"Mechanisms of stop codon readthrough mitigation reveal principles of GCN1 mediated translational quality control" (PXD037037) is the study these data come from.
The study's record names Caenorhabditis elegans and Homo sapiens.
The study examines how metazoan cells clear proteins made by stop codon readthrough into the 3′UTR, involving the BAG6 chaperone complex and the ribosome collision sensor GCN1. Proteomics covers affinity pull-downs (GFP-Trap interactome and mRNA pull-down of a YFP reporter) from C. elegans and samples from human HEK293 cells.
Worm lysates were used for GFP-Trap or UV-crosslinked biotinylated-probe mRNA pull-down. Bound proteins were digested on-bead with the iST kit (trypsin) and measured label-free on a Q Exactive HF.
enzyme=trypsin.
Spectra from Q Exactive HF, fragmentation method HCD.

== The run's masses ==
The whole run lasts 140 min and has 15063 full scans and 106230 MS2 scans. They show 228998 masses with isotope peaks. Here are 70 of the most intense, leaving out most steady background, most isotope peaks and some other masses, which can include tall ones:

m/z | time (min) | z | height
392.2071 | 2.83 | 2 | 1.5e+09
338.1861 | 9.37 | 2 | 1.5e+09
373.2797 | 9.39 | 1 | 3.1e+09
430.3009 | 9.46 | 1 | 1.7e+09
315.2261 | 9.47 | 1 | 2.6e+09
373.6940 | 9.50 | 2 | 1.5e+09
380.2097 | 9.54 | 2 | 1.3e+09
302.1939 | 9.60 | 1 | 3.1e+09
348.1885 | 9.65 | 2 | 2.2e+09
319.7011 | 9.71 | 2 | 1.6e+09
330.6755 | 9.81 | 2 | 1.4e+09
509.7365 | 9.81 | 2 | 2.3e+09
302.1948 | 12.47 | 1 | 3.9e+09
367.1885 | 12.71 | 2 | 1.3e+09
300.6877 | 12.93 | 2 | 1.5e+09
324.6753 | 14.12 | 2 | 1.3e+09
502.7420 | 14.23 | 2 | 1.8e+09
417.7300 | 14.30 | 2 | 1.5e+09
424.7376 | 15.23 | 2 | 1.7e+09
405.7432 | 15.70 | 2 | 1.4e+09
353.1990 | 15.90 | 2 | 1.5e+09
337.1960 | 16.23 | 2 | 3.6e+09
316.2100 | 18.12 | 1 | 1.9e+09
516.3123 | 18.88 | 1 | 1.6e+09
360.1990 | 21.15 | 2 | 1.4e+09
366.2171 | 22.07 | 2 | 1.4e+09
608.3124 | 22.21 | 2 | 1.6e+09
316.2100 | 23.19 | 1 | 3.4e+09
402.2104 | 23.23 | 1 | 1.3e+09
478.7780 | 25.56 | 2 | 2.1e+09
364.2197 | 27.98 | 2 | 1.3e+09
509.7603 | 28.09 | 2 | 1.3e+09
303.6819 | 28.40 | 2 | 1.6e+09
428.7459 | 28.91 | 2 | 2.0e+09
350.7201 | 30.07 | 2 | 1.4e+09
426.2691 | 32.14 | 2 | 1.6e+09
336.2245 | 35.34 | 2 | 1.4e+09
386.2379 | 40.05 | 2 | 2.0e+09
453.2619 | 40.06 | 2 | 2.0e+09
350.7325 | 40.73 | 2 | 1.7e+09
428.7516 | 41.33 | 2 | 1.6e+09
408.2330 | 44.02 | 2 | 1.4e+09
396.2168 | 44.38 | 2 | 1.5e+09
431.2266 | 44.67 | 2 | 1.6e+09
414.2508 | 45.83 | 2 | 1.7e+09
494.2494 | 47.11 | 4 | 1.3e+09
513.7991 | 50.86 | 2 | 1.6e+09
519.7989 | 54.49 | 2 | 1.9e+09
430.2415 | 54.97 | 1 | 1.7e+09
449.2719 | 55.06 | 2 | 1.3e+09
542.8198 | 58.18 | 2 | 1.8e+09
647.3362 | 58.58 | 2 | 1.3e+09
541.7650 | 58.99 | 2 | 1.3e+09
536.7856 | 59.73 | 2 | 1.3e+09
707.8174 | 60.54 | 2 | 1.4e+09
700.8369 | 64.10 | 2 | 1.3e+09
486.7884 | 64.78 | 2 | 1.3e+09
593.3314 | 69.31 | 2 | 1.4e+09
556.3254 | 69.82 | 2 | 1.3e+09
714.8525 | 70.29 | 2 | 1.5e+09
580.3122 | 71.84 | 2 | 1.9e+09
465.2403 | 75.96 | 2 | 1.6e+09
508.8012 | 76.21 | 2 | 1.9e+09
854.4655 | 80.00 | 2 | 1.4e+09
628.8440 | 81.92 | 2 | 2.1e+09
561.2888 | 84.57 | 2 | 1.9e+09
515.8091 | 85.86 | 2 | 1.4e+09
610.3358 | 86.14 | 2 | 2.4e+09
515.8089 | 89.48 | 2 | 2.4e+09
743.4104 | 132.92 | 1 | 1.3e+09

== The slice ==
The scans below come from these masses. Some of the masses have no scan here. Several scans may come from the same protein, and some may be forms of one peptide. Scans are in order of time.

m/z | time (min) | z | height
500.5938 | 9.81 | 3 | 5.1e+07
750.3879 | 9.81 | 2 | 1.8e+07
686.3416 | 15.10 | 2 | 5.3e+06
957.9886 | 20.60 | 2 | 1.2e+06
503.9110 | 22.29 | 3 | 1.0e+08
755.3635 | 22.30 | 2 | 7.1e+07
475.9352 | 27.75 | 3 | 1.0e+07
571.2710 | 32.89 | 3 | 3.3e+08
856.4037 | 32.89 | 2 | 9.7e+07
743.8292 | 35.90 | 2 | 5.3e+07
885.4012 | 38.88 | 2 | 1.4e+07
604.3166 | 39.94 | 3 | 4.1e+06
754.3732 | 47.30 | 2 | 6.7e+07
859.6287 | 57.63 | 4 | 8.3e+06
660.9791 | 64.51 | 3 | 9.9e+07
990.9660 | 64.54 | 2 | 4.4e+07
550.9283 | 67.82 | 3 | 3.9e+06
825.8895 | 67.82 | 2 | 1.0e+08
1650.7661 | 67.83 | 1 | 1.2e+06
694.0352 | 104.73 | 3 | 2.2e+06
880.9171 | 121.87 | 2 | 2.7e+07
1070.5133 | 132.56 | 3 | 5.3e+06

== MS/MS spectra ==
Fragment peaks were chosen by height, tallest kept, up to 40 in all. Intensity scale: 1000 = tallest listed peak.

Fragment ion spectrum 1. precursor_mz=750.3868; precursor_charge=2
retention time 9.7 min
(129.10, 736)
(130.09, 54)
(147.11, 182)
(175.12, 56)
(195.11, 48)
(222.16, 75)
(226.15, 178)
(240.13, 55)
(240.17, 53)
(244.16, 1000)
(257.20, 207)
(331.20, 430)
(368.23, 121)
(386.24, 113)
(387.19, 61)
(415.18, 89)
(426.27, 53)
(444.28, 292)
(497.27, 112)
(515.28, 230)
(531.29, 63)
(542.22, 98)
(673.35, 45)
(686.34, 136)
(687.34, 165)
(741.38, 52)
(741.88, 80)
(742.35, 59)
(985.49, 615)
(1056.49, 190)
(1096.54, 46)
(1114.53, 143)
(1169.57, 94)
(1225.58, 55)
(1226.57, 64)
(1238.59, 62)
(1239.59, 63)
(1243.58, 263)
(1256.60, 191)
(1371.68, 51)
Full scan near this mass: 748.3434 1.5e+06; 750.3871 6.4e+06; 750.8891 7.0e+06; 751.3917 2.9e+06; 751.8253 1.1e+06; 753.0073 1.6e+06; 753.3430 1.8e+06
Shortlist:
- KKEEPSQNDISPK (99%)
Peak identities:
y1: 147.11
y2: 244.16
y3: 331.20
y4: 444.28
y6: 673.35
y9: 985.49
y10: 1114.53
y11: 1243.58
y12: 1371.68
y12^2: 686.34
b2: 257.20
b3: 386.24
b4: 515.28
b9: 1056.49
b10: 1169.57
b11: 1256.60
y1-H2O: 129.10
y1-NH3: 130.09
y2-H2O: 226.15
y4-H2O: 426.27
b2-NH3: 240.17
b3-H2O: 368.23
b4-H2O: 497.27
b11-H2O: 1238.59
b11-NH3: 1239.59
parent-H2O^2: 741.38
parent-NH3^2: 741.88
int(KEE): 387.19
int(PSQND): 542.22

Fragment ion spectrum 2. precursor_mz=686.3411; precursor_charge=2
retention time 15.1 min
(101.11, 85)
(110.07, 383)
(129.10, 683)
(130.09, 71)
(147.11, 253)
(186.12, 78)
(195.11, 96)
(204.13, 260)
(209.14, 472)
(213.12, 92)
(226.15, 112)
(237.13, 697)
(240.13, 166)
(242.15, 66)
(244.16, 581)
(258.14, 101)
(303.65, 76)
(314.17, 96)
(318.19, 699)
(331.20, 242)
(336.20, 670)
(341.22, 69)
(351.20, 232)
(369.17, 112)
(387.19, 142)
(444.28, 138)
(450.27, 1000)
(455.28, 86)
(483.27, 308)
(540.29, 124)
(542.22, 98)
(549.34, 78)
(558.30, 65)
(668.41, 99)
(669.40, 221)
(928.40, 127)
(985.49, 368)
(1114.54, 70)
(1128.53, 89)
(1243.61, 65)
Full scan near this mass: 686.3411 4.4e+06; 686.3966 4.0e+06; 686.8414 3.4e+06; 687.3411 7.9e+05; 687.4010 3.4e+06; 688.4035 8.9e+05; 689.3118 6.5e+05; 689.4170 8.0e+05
Compared with scan 1, this peptide measures about 128.09 Da lighter. Recurring here: that scan's y1, y2, y3, y4, y9 and y10. Shifted by that mass: scan 1's b3 to 258.14 (b2 here), b4 to 387.19 (b3 here), b9 to 928.40 (b8 here).
Shortlist:
- KEEPSQNDISPK (99%)
Peak identities:
y1: 147.11
y2: 244.16
y3: 331.20
y4: 444.28
y9: 985.49
y10: 1114.54
b2: 258.14
b3: 387.19
b8: 928.40
y1-H2O: 129.10
y1-NH3: 130.09
y2-H2O: 226.15
y3-NH3: 314.17
b2-H2O: 240.13
b3-H2O: 369.17
a1: 101.11
int(PSQND): 542.22

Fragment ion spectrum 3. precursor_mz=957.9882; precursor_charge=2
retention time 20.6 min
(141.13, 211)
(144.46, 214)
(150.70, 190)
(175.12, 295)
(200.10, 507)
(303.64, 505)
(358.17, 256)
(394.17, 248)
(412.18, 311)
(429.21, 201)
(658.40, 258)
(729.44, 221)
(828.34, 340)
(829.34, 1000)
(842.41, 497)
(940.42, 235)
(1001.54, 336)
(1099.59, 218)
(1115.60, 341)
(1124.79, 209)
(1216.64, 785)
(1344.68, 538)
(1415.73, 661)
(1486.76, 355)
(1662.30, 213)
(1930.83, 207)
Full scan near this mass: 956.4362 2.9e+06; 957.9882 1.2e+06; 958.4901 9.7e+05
Shortlist:
- SAAQAAAQTNSNAAGK[Carbamidomethyl]QLR (70%)
Peak identities:
y1: 175.12
y5: 658.40
y6: 729.44
y9: 1001.54
y10: 1115.60
y11: 1216.64
y12: 1344.68
y13: 1415.73
y14: 1486.76
b4: 358.17
b5: 429.21
b5-NH3: 412.18
int(AQ): 200.10

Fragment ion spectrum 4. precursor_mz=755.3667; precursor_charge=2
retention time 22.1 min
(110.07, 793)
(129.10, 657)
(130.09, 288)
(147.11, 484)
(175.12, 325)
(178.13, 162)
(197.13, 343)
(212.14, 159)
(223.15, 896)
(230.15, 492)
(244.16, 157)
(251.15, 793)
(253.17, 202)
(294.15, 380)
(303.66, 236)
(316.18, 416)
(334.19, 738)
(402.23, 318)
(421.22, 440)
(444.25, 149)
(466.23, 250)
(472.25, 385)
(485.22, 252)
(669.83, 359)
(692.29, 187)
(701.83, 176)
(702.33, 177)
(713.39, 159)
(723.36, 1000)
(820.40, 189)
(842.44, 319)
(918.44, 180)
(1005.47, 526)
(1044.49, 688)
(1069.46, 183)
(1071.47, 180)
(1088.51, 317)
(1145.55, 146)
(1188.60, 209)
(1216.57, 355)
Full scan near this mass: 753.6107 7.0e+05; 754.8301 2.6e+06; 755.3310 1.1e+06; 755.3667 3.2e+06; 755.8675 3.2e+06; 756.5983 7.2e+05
Shortlist:
- LRSDAGLESDTAM[Oxidation]K (90%)
Peak identities:
y1: 147.11
y2: 294.15
y4: 466.23
b4: 472.25
b7: 713.39
b8: 842.44
b10: 1044.49
b12: 1216.57
y1-H2O: 129.10
y1-NH3: 130.09
y2-CH4SO: 230.15
y4-CH4SO: 402.23
b2-NH3: 253.17
a4: 444.25
parent-CH4SO^2: 723.36

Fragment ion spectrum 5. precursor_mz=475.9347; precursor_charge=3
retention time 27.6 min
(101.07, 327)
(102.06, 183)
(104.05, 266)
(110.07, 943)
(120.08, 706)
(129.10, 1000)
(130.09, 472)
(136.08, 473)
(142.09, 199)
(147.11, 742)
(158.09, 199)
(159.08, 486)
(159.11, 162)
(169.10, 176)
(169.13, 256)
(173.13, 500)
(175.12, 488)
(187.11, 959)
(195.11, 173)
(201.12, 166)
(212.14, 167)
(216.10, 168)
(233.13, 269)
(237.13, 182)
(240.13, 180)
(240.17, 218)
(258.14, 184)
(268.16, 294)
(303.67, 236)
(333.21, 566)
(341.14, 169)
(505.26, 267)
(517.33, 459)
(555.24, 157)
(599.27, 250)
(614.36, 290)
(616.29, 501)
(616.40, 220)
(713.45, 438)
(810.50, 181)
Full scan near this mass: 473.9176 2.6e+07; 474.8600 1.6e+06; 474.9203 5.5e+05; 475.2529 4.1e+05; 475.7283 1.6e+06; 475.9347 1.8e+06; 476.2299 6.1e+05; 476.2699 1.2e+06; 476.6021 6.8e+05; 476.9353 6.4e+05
Shortlist:
- KEETQPPVALK[Carboxymethyl]K (75%)
Peak identities:
y1: 147.11
y2: 333.21
y4: 517.33
y5: 616.40
y6: 713.45
y7: 810.50
b2: 258.14
b5: 616.29
y1-H2O: 129.10
y1-NH3: 130.09
b2-H2O: 240.13
int(PVA): 268.16
imm(Q): 101.07
imm(E): 102.06

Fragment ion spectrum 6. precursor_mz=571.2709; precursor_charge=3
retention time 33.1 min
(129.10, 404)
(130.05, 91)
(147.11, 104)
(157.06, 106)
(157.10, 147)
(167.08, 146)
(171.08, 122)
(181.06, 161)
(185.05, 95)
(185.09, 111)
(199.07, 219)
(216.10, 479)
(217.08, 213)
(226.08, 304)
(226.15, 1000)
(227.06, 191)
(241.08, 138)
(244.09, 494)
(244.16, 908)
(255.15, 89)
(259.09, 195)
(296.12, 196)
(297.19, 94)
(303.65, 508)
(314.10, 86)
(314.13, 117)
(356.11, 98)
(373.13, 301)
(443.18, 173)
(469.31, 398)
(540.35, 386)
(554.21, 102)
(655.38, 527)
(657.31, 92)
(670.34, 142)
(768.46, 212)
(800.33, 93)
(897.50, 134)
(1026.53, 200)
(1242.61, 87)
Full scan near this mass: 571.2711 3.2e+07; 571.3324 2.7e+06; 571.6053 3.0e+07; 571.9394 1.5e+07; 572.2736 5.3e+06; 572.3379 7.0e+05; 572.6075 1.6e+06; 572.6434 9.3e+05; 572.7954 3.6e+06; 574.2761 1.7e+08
Shortlist:
- NEEPSEEEIDAPKPK (99%)
Peak identities:
y1: 147.11
y2: 244.16
y4: 469.31
y5: 540.35
y6: 655.38
y7: 768.46
y8: 897.50
y9: 1026.53
y11: 1242.61
y12^2: 670.34
b2: 244.09
b3: 373.13
y1-H2O: 129.10
y2-H2O: 226.15
b2-H2O: 226.08
b2-NH3: 227.06
b3-NH3: 356.11
a2: 216.10
int(PS-CO): 157.10
int(PS-H2O): 167.08
int(PS): 185.09
int(SE-H2O): 199.07
int(SE): 217.08
int(EE-H2O): 241.08
int(EE): 259.09
int(EPS-H2O): 296.12
int(APK): 297.19
int(EPS): 314.13
int(EEPS): 443.18

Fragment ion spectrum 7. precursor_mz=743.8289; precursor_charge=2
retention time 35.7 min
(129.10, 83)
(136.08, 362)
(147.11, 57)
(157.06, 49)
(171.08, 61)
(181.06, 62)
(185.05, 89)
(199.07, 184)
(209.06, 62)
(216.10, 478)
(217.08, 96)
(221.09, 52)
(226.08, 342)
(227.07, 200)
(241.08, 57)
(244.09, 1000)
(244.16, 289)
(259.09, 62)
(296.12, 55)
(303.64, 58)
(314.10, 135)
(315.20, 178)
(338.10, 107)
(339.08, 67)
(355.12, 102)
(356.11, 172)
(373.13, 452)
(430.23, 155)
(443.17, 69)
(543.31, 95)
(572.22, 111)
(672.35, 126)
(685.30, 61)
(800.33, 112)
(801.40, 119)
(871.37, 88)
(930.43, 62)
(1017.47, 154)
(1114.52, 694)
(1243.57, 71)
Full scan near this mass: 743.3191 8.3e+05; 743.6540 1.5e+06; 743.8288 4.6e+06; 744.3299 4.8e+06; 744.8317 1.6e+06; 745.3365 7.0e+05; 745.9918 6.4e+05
Against scan 6, this peptide measures about 225.15 Da lighter. Recurring here: that scan's b2, b3, y1 and y2. Shifted by that mass: scan 6's y5 to 315.20 (y3 here), y6 to 430.23 (y4 here), y7 to 543.31 (y5 here), y8 to 672.35 (y6 here), y9 to 801.40 (y7 here).
Shortlist:
- NEEPSEEEIDAPK (99%)
Peak identities:
y1: 147.11
y2: 244.16
y3: 315.20
y4: 430.23
y5: 543.31
y6: 672.35
y7: 801.40
y8: 930.43
y9: 1017.47
y10: 1114.52
y11: 1243.57
b2: 244.09
b3: 373.13
y1-H2O: 129.10
b2-H2O: 226.08
b2-NH3: 227.07
b3-H2O: 355.12
b3-NH3: 356.11
a2: 216.10
int(SE-H2O): 199.07
int(SE): 217.08
int(EE-H2O): 241.08
int(EE): 259.09
int(EEPS): 443.17
int(PSEEE): 572.22
int(PSEEEI): 685.30

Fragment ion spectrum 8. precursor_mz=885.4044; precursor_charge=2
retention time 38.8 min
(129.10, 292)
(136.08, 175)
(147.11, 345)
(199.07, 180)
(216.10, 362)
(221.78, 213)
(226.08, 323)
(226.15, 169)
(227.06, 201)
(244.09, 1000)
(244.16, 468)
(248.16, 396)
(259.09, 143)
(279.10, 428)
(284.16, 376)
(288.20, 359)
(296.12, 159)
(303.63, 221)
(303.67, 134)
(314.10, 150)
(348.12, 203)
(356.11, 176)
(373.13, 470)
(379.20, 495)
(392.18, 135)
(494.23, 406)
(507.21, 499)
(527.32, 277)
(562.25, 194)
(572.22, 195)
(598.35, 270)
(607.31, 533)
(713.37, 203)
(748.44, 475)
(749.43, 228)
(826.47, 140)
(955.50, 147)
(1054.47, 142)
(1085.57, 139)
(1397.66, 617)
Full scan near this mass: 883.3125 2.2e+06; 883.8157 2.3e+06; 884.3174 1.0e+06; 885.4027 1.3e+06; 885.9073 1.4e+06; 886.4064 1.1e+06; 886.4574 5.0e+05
Against scan 6, the neutral mass is about 58.00 Da heavier. Recurring here: that scan's b2, b3, y1 and y2. Shifted by that mass: scan 6's y4 to 527.32, y5 to 598.35, y6 to 713.37, y7 to 826.47, y8 to 955.50.
Shortlist:
- NEEPSEEEIDAPK[Carboxymethyl]PK (75%)
Peak identities:
y1: 147.11
y2: 244.16
y4: 527.32
y5: 598.35
y6: 713.37
y7: 826.47
y8: 955.50
y10^2: 607.31
y12: 1397.66
b2: 244.09
b3: 373.13
y1-H2O: 129.10
y2-H2O: 226.15
b2-H2O: 226.08
b2-NH3: 227.06
b3-NH3: 356.11
a2: 216.10
int(EE): 259.09
int(PK[Carboxymethyl]): 284.16

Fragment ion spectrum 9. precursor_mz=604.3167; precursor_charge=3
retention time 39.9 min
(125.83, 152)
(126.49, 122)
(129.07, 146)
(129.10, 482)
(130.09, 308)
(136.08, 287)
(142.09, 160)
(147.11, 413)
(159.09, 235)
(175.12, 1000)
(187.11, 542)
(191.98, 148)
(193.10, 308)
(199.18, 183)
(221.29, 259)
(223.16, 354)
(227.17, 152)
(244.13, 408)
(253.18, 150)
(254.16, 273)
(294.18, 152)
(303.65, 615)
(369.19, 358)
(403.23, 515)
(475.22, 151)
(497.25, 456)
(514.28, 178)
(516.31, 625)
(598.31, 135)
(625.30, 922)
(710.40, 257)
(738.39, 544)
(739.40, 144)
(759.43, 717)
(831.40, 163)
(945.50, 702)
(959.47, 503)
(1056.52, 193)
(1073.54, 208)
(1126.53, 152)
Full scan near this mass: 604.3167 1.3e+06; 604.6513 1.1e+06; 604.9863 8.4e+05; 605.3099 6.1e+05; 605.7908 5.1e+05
Shortlist:
- RPDQQLQGEGK[Carboxymethyl]IIDR (75%)
Peak identities:
y1: 175.12
y3: 403.23
y4: 516.31
y6: 759.43
y8: 945.50
b2: 254.16
b3: 369.19
b4: 497.25
b5: 625.30
b6: 738.39
y9-NH3: 1056.52
a6: 710.40
int(II-CO): 199.18
int(II): 227.17
int(GK[Carboxymethyl]): 244.13

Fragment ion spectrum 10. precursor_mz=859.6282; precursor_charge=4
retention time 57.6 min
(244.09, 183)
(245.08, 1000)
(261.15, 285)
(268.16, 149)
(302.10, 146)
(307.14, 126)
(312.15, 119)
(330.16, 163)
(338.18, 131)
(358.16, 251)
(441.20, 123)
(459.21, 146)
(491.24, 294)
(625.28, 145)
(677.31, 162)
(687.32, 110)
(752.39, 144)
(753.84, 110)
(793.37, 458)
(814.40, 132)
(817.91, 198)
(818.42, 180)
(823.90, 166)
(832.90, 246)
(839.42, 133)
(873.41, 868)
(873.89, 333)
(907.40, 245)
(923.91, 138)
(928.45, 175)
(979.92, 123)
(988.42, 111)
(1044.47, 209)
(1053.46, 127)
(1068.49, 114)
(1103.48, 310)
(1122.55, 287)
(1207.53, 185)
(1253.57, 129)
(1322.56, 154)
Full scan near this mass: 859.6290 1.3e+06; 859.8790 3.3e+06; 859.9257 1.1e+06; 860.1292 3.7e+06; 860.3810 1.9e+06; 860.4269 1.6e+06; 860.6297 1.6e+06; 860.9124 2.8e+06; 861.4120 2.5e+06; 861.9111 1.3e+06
Shortlist:
- DELTDLDQSNVTEETPEGEEH[Carbamidomethyl]HPVADTENK (15%)
- DELTDLDQSNVTEETPEGEEHH[Carbamidomethyl]PVADTENK (15%)
Peak identities (top candidate):
y2: 261.15
y4: 491.24
y6: 677.31
y16^2: 923.91
y19^2: 1103.48
b2: 245.08
b3: 358.16
b4: 459.21
b6: 687.32
y17-NH3^2: 979.92
b4-H2O: 441.20
a3: 330.16
int(PVA): 268.16

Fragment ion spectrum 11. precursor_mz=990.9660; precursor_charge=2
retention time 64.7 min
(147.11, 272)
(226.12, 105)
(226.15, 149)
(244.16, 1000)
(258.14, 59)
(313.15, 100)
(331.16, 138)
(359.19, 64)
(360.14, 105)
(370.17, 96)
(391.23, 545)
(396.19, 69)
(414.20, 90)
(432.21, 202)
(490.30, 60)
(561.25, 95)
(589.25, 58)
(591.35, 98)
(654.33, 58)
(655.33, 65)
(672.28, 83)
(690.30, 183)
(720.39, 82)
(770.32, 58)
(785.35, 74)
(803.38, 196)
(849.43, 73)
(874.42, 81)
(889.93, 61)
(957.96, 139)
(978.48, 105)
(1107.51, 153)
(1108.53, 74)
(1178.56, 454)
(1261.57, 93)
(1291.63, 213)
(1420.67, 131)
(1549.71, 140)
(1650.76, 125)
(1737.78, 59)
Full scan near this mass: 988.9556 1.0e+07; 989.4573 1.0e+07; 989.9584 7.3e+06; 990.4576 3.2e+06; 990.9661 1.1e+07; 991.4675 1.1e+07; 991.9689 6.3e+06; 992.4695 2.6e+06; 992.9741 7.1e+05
Shortlist:
- SDKTEEIAEEEETVFPK (99%)
Peak identities:
y1: 147.11
y2: 244.16
y3: 391.23
y4: 490.30
y5: 591.35
y6: 720.39
y7: 849.43
y8: 978.48
y9: 1107.51
y10: 1178.56
y11: 1291.63
y12: 1420.67
y13: 1549.71
y14: 1650.76
y15^2: 889.93
b3: 331.16
b4: 432.21
b5: 561.25
b6: 690.30
b7: 803.38
b8: 874.42
b15: 1737.78
y2-H2O: 226.15
b3-H2O: 313.15
b4-H2O: 414.20
b6-H2O: 672.28
b7-H2O: 785.35
int(TEE): 360.14

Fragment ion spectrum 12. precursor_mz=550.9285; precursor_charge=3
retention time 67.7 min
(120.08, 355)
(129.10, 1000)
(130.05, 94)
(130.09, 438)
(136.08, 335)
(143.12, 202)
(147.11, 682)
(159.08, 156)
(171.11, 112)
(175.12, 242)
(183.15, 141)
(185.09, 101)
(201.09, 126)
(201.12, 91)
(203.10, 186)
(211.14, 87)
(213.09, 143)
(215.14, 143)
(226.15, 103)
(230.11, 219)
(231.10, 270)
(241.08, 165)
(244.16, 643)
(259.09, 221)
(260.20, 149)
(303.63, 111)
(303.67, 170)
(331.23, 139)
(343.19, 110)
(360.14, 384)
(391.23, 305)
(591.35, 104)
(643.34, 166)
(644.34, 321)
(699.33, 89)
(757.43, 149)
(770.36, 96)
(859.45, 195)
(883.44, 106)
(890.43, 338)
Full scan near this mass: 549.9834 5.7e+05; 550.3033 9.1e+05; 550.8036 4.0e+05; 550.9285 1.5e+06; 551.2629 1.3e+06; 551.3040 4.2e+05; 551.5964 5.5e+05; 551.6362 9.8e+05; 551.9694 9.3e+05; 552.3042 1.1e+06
Compared with scan 11, the neutral mass is about 330.15 Da lighter. Shared peaks include scan 11's y1, y2, y3 and y5. Shifted by that mass: that scan's b5 to 231.10 (b2 here), b6 to 360.14 (b3 here).
Shortlist:
- TEEIAEEEETVFPK (90%)
Peak identities:
y1: 147.11
y2: 244.16
y3: 391.23
y5: 591.35
b2: 231.10
b3: 360.14
y1-H2O: 129.10
y1-NH3: 130.09
y2-H2O: 226.15
b2-H2O: 213.09
a2: 203.10
imm(F): 120.08

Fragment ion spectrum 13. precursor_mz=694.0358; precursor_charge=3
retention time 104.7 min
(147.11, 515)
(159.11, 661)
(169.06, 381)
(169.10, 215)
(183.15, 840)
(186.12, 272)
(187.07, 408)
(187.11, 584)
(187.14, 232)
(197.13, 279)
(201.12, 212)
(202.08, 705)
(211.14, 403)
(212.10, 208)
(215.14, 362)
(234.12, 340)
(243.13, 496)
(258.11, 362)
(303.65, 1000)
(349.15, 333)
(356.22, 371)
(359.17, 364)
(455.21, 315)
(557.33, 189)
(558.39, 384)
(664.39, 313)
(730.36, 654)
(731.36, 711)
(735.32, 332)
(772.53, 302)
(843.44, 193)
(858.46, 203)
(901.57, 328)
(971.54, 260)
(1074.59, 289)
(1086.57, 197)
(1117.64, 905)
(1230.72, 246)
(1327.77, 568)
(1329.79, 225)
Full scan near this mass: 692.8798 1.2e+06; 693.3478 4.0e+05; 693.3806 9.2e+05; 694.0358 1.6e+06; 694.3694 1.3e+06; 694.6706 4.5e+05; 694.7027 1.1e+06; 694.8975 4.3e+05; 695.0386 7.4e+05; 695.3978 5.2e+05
Shortlist:
- EGAFSNFPISEETIK[Carbamidomethyl]LLK (60%)
- EGAFSNFPISEETIKLLK[Carbamidomethyl] (10%)
Peak identities (top candidate):
y1: 147.11
y3^2: 187.14
y4: 558.39
y6: 772.53
y7: 901.57
y9: 1117.64
y10: 1230.72
y11: 1327.77
y11^2: 664.39
b2: 187.07
b3: 258.11
b2-H2O: 169.06
int(FSN): 349.15
int(NFP): 359.17

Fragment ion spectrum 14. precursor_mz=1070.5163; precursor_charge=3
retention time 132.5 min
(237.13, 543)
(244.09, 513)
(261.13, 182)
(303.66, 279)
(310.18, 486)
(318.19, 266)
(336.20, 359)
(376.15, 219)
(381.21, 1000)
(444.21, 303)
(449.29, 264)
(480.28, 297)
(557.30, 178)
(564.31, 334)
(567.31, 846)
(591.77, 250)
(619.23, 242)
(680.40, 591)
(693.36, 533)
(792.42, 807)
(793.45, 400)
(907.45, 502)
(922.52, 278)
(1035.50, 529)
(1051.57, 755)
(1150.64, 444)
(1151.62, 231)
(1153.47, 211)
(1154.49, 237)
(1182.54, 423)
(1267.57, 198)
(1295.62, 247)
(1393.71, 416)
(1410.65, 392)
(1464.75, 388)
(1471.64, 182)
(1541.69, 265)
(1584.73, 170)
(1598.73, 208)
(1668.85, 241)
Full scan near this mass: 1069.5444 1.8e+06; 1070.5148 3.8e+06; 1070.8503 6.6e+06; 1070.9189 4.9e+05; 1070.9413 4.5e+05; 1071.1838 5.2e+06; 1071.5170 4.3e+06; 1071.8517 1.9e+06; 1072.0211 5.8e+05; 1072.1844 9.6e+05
Shortlist:
- HVVLDEVDQM[Oxidation]LDMGFADQVEEILSVAYK (99%)
Peak identities:
y2: 310.18
y3: 381.21
y4: 480.28
y5: 567.31
y6: 680.40
y8: 922.52
y9: 1051.57
y10: 1150.64
y12: 1393.71
y13: 1464.75
y15: 1668.85
b2: 237.13
b3: 336.20
b4: 449.29
b5: 564.31
b6: 693.36
b7: 792.42
b8: 907.45
b9: 1035.50
b10: 1182.54
b10^2: 591.77
b11: 1295.62
b12: 1410.65
b13: 1541.69
b3-H2O: 318.19
int(DQ): 244.09
int(M[Oxidation]L): 261.13
int(M[Oxidation]LD): 376.15

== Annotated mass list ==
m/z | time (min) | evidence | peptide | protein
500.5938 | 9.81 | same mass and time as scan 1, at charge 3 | KKEEPSQNDISPK | DDX21
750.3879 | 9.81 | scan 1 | KKEEPSQNDISPK | DDX21
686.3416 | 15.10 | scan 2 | KEEPSQNDISPK | DDX21
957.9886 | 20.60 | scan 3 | SAAQAAAQTNSNAAGK[Carbamidomethyl]QLR (uncertain) | SERBP1, if the peptide is right
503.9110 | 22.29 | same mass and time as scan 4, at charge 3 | LRSDAGLESDTAM[Oxidation]K | DDX21
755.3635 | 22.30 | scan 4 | LRSDAGLESDTAM[Oxidation]K | DDX21
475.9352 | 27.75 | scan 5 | KEETQPPVALK[Carboxymethyl]K (uncertain) | SERBP1, if the peptide is right
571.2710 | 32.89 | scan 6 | NEEPSEEEIDAPKPK | DDX21
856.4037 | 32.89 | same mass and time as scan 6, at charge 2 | NEEPSEEEIDAPKPK | DDX21
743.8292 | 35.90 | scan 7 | NEEPSEEEIDAPK | DDX21
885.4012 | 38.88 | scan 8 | NEEPSEEEIDAPK[Carboxymethyl]PK (uncertain) | DDX21, if the peptide is right
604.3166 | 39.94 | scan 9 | RPDQQLQGEGK[Carboxymethyl]IIDR (uncertain) | SERBP1, if the peptide is right
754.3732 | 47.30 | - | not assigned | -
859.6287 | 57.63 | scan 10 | DELTDLDQSNVTEETPEGEEH[Carbamidomethyl]HPVADTENK (only a guess) | a variant or close relative of SERBP1, if the peptide is right
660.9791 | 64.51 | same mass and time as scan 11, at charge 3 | SDKTEEIAEEEETVFPK | DDX21
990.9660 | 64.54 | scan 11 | SDKTEEIAEEEETVFPK | DDX21
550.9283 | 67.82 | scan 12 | TEEIAEEEETVFPK | DDX21
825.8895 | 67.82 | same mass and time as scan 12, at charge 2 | TEEIAEEEETVFPK | DDX21
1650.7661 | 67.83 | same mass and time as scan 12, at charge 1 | TEEIAEEEETVFPK | DDX21
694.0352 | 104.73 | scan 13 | EGAFSNFPISEETIK[Carbamidomethyl]LLK (uncertain) | DDX21 (or a close relative), if the peptide is right
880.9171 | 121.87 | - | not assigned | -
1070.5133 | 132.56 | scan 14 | HVVLDEVDQM[Oxidation]LDMGFADQVEEILSVAYK | DDX21

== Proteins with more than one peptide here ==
- Scans 1, 2, 4, 6, 7, 11, 12 and 14: 8 peptides of Nucleolar RNA helicase 2 (DDX21, Q9NR30, Homo sapiens). These scans cover residues 5-18, 38-54, 79-91, 117-131 and 335-362 of its 783 residues. Scans 8 and 13 may belong here too.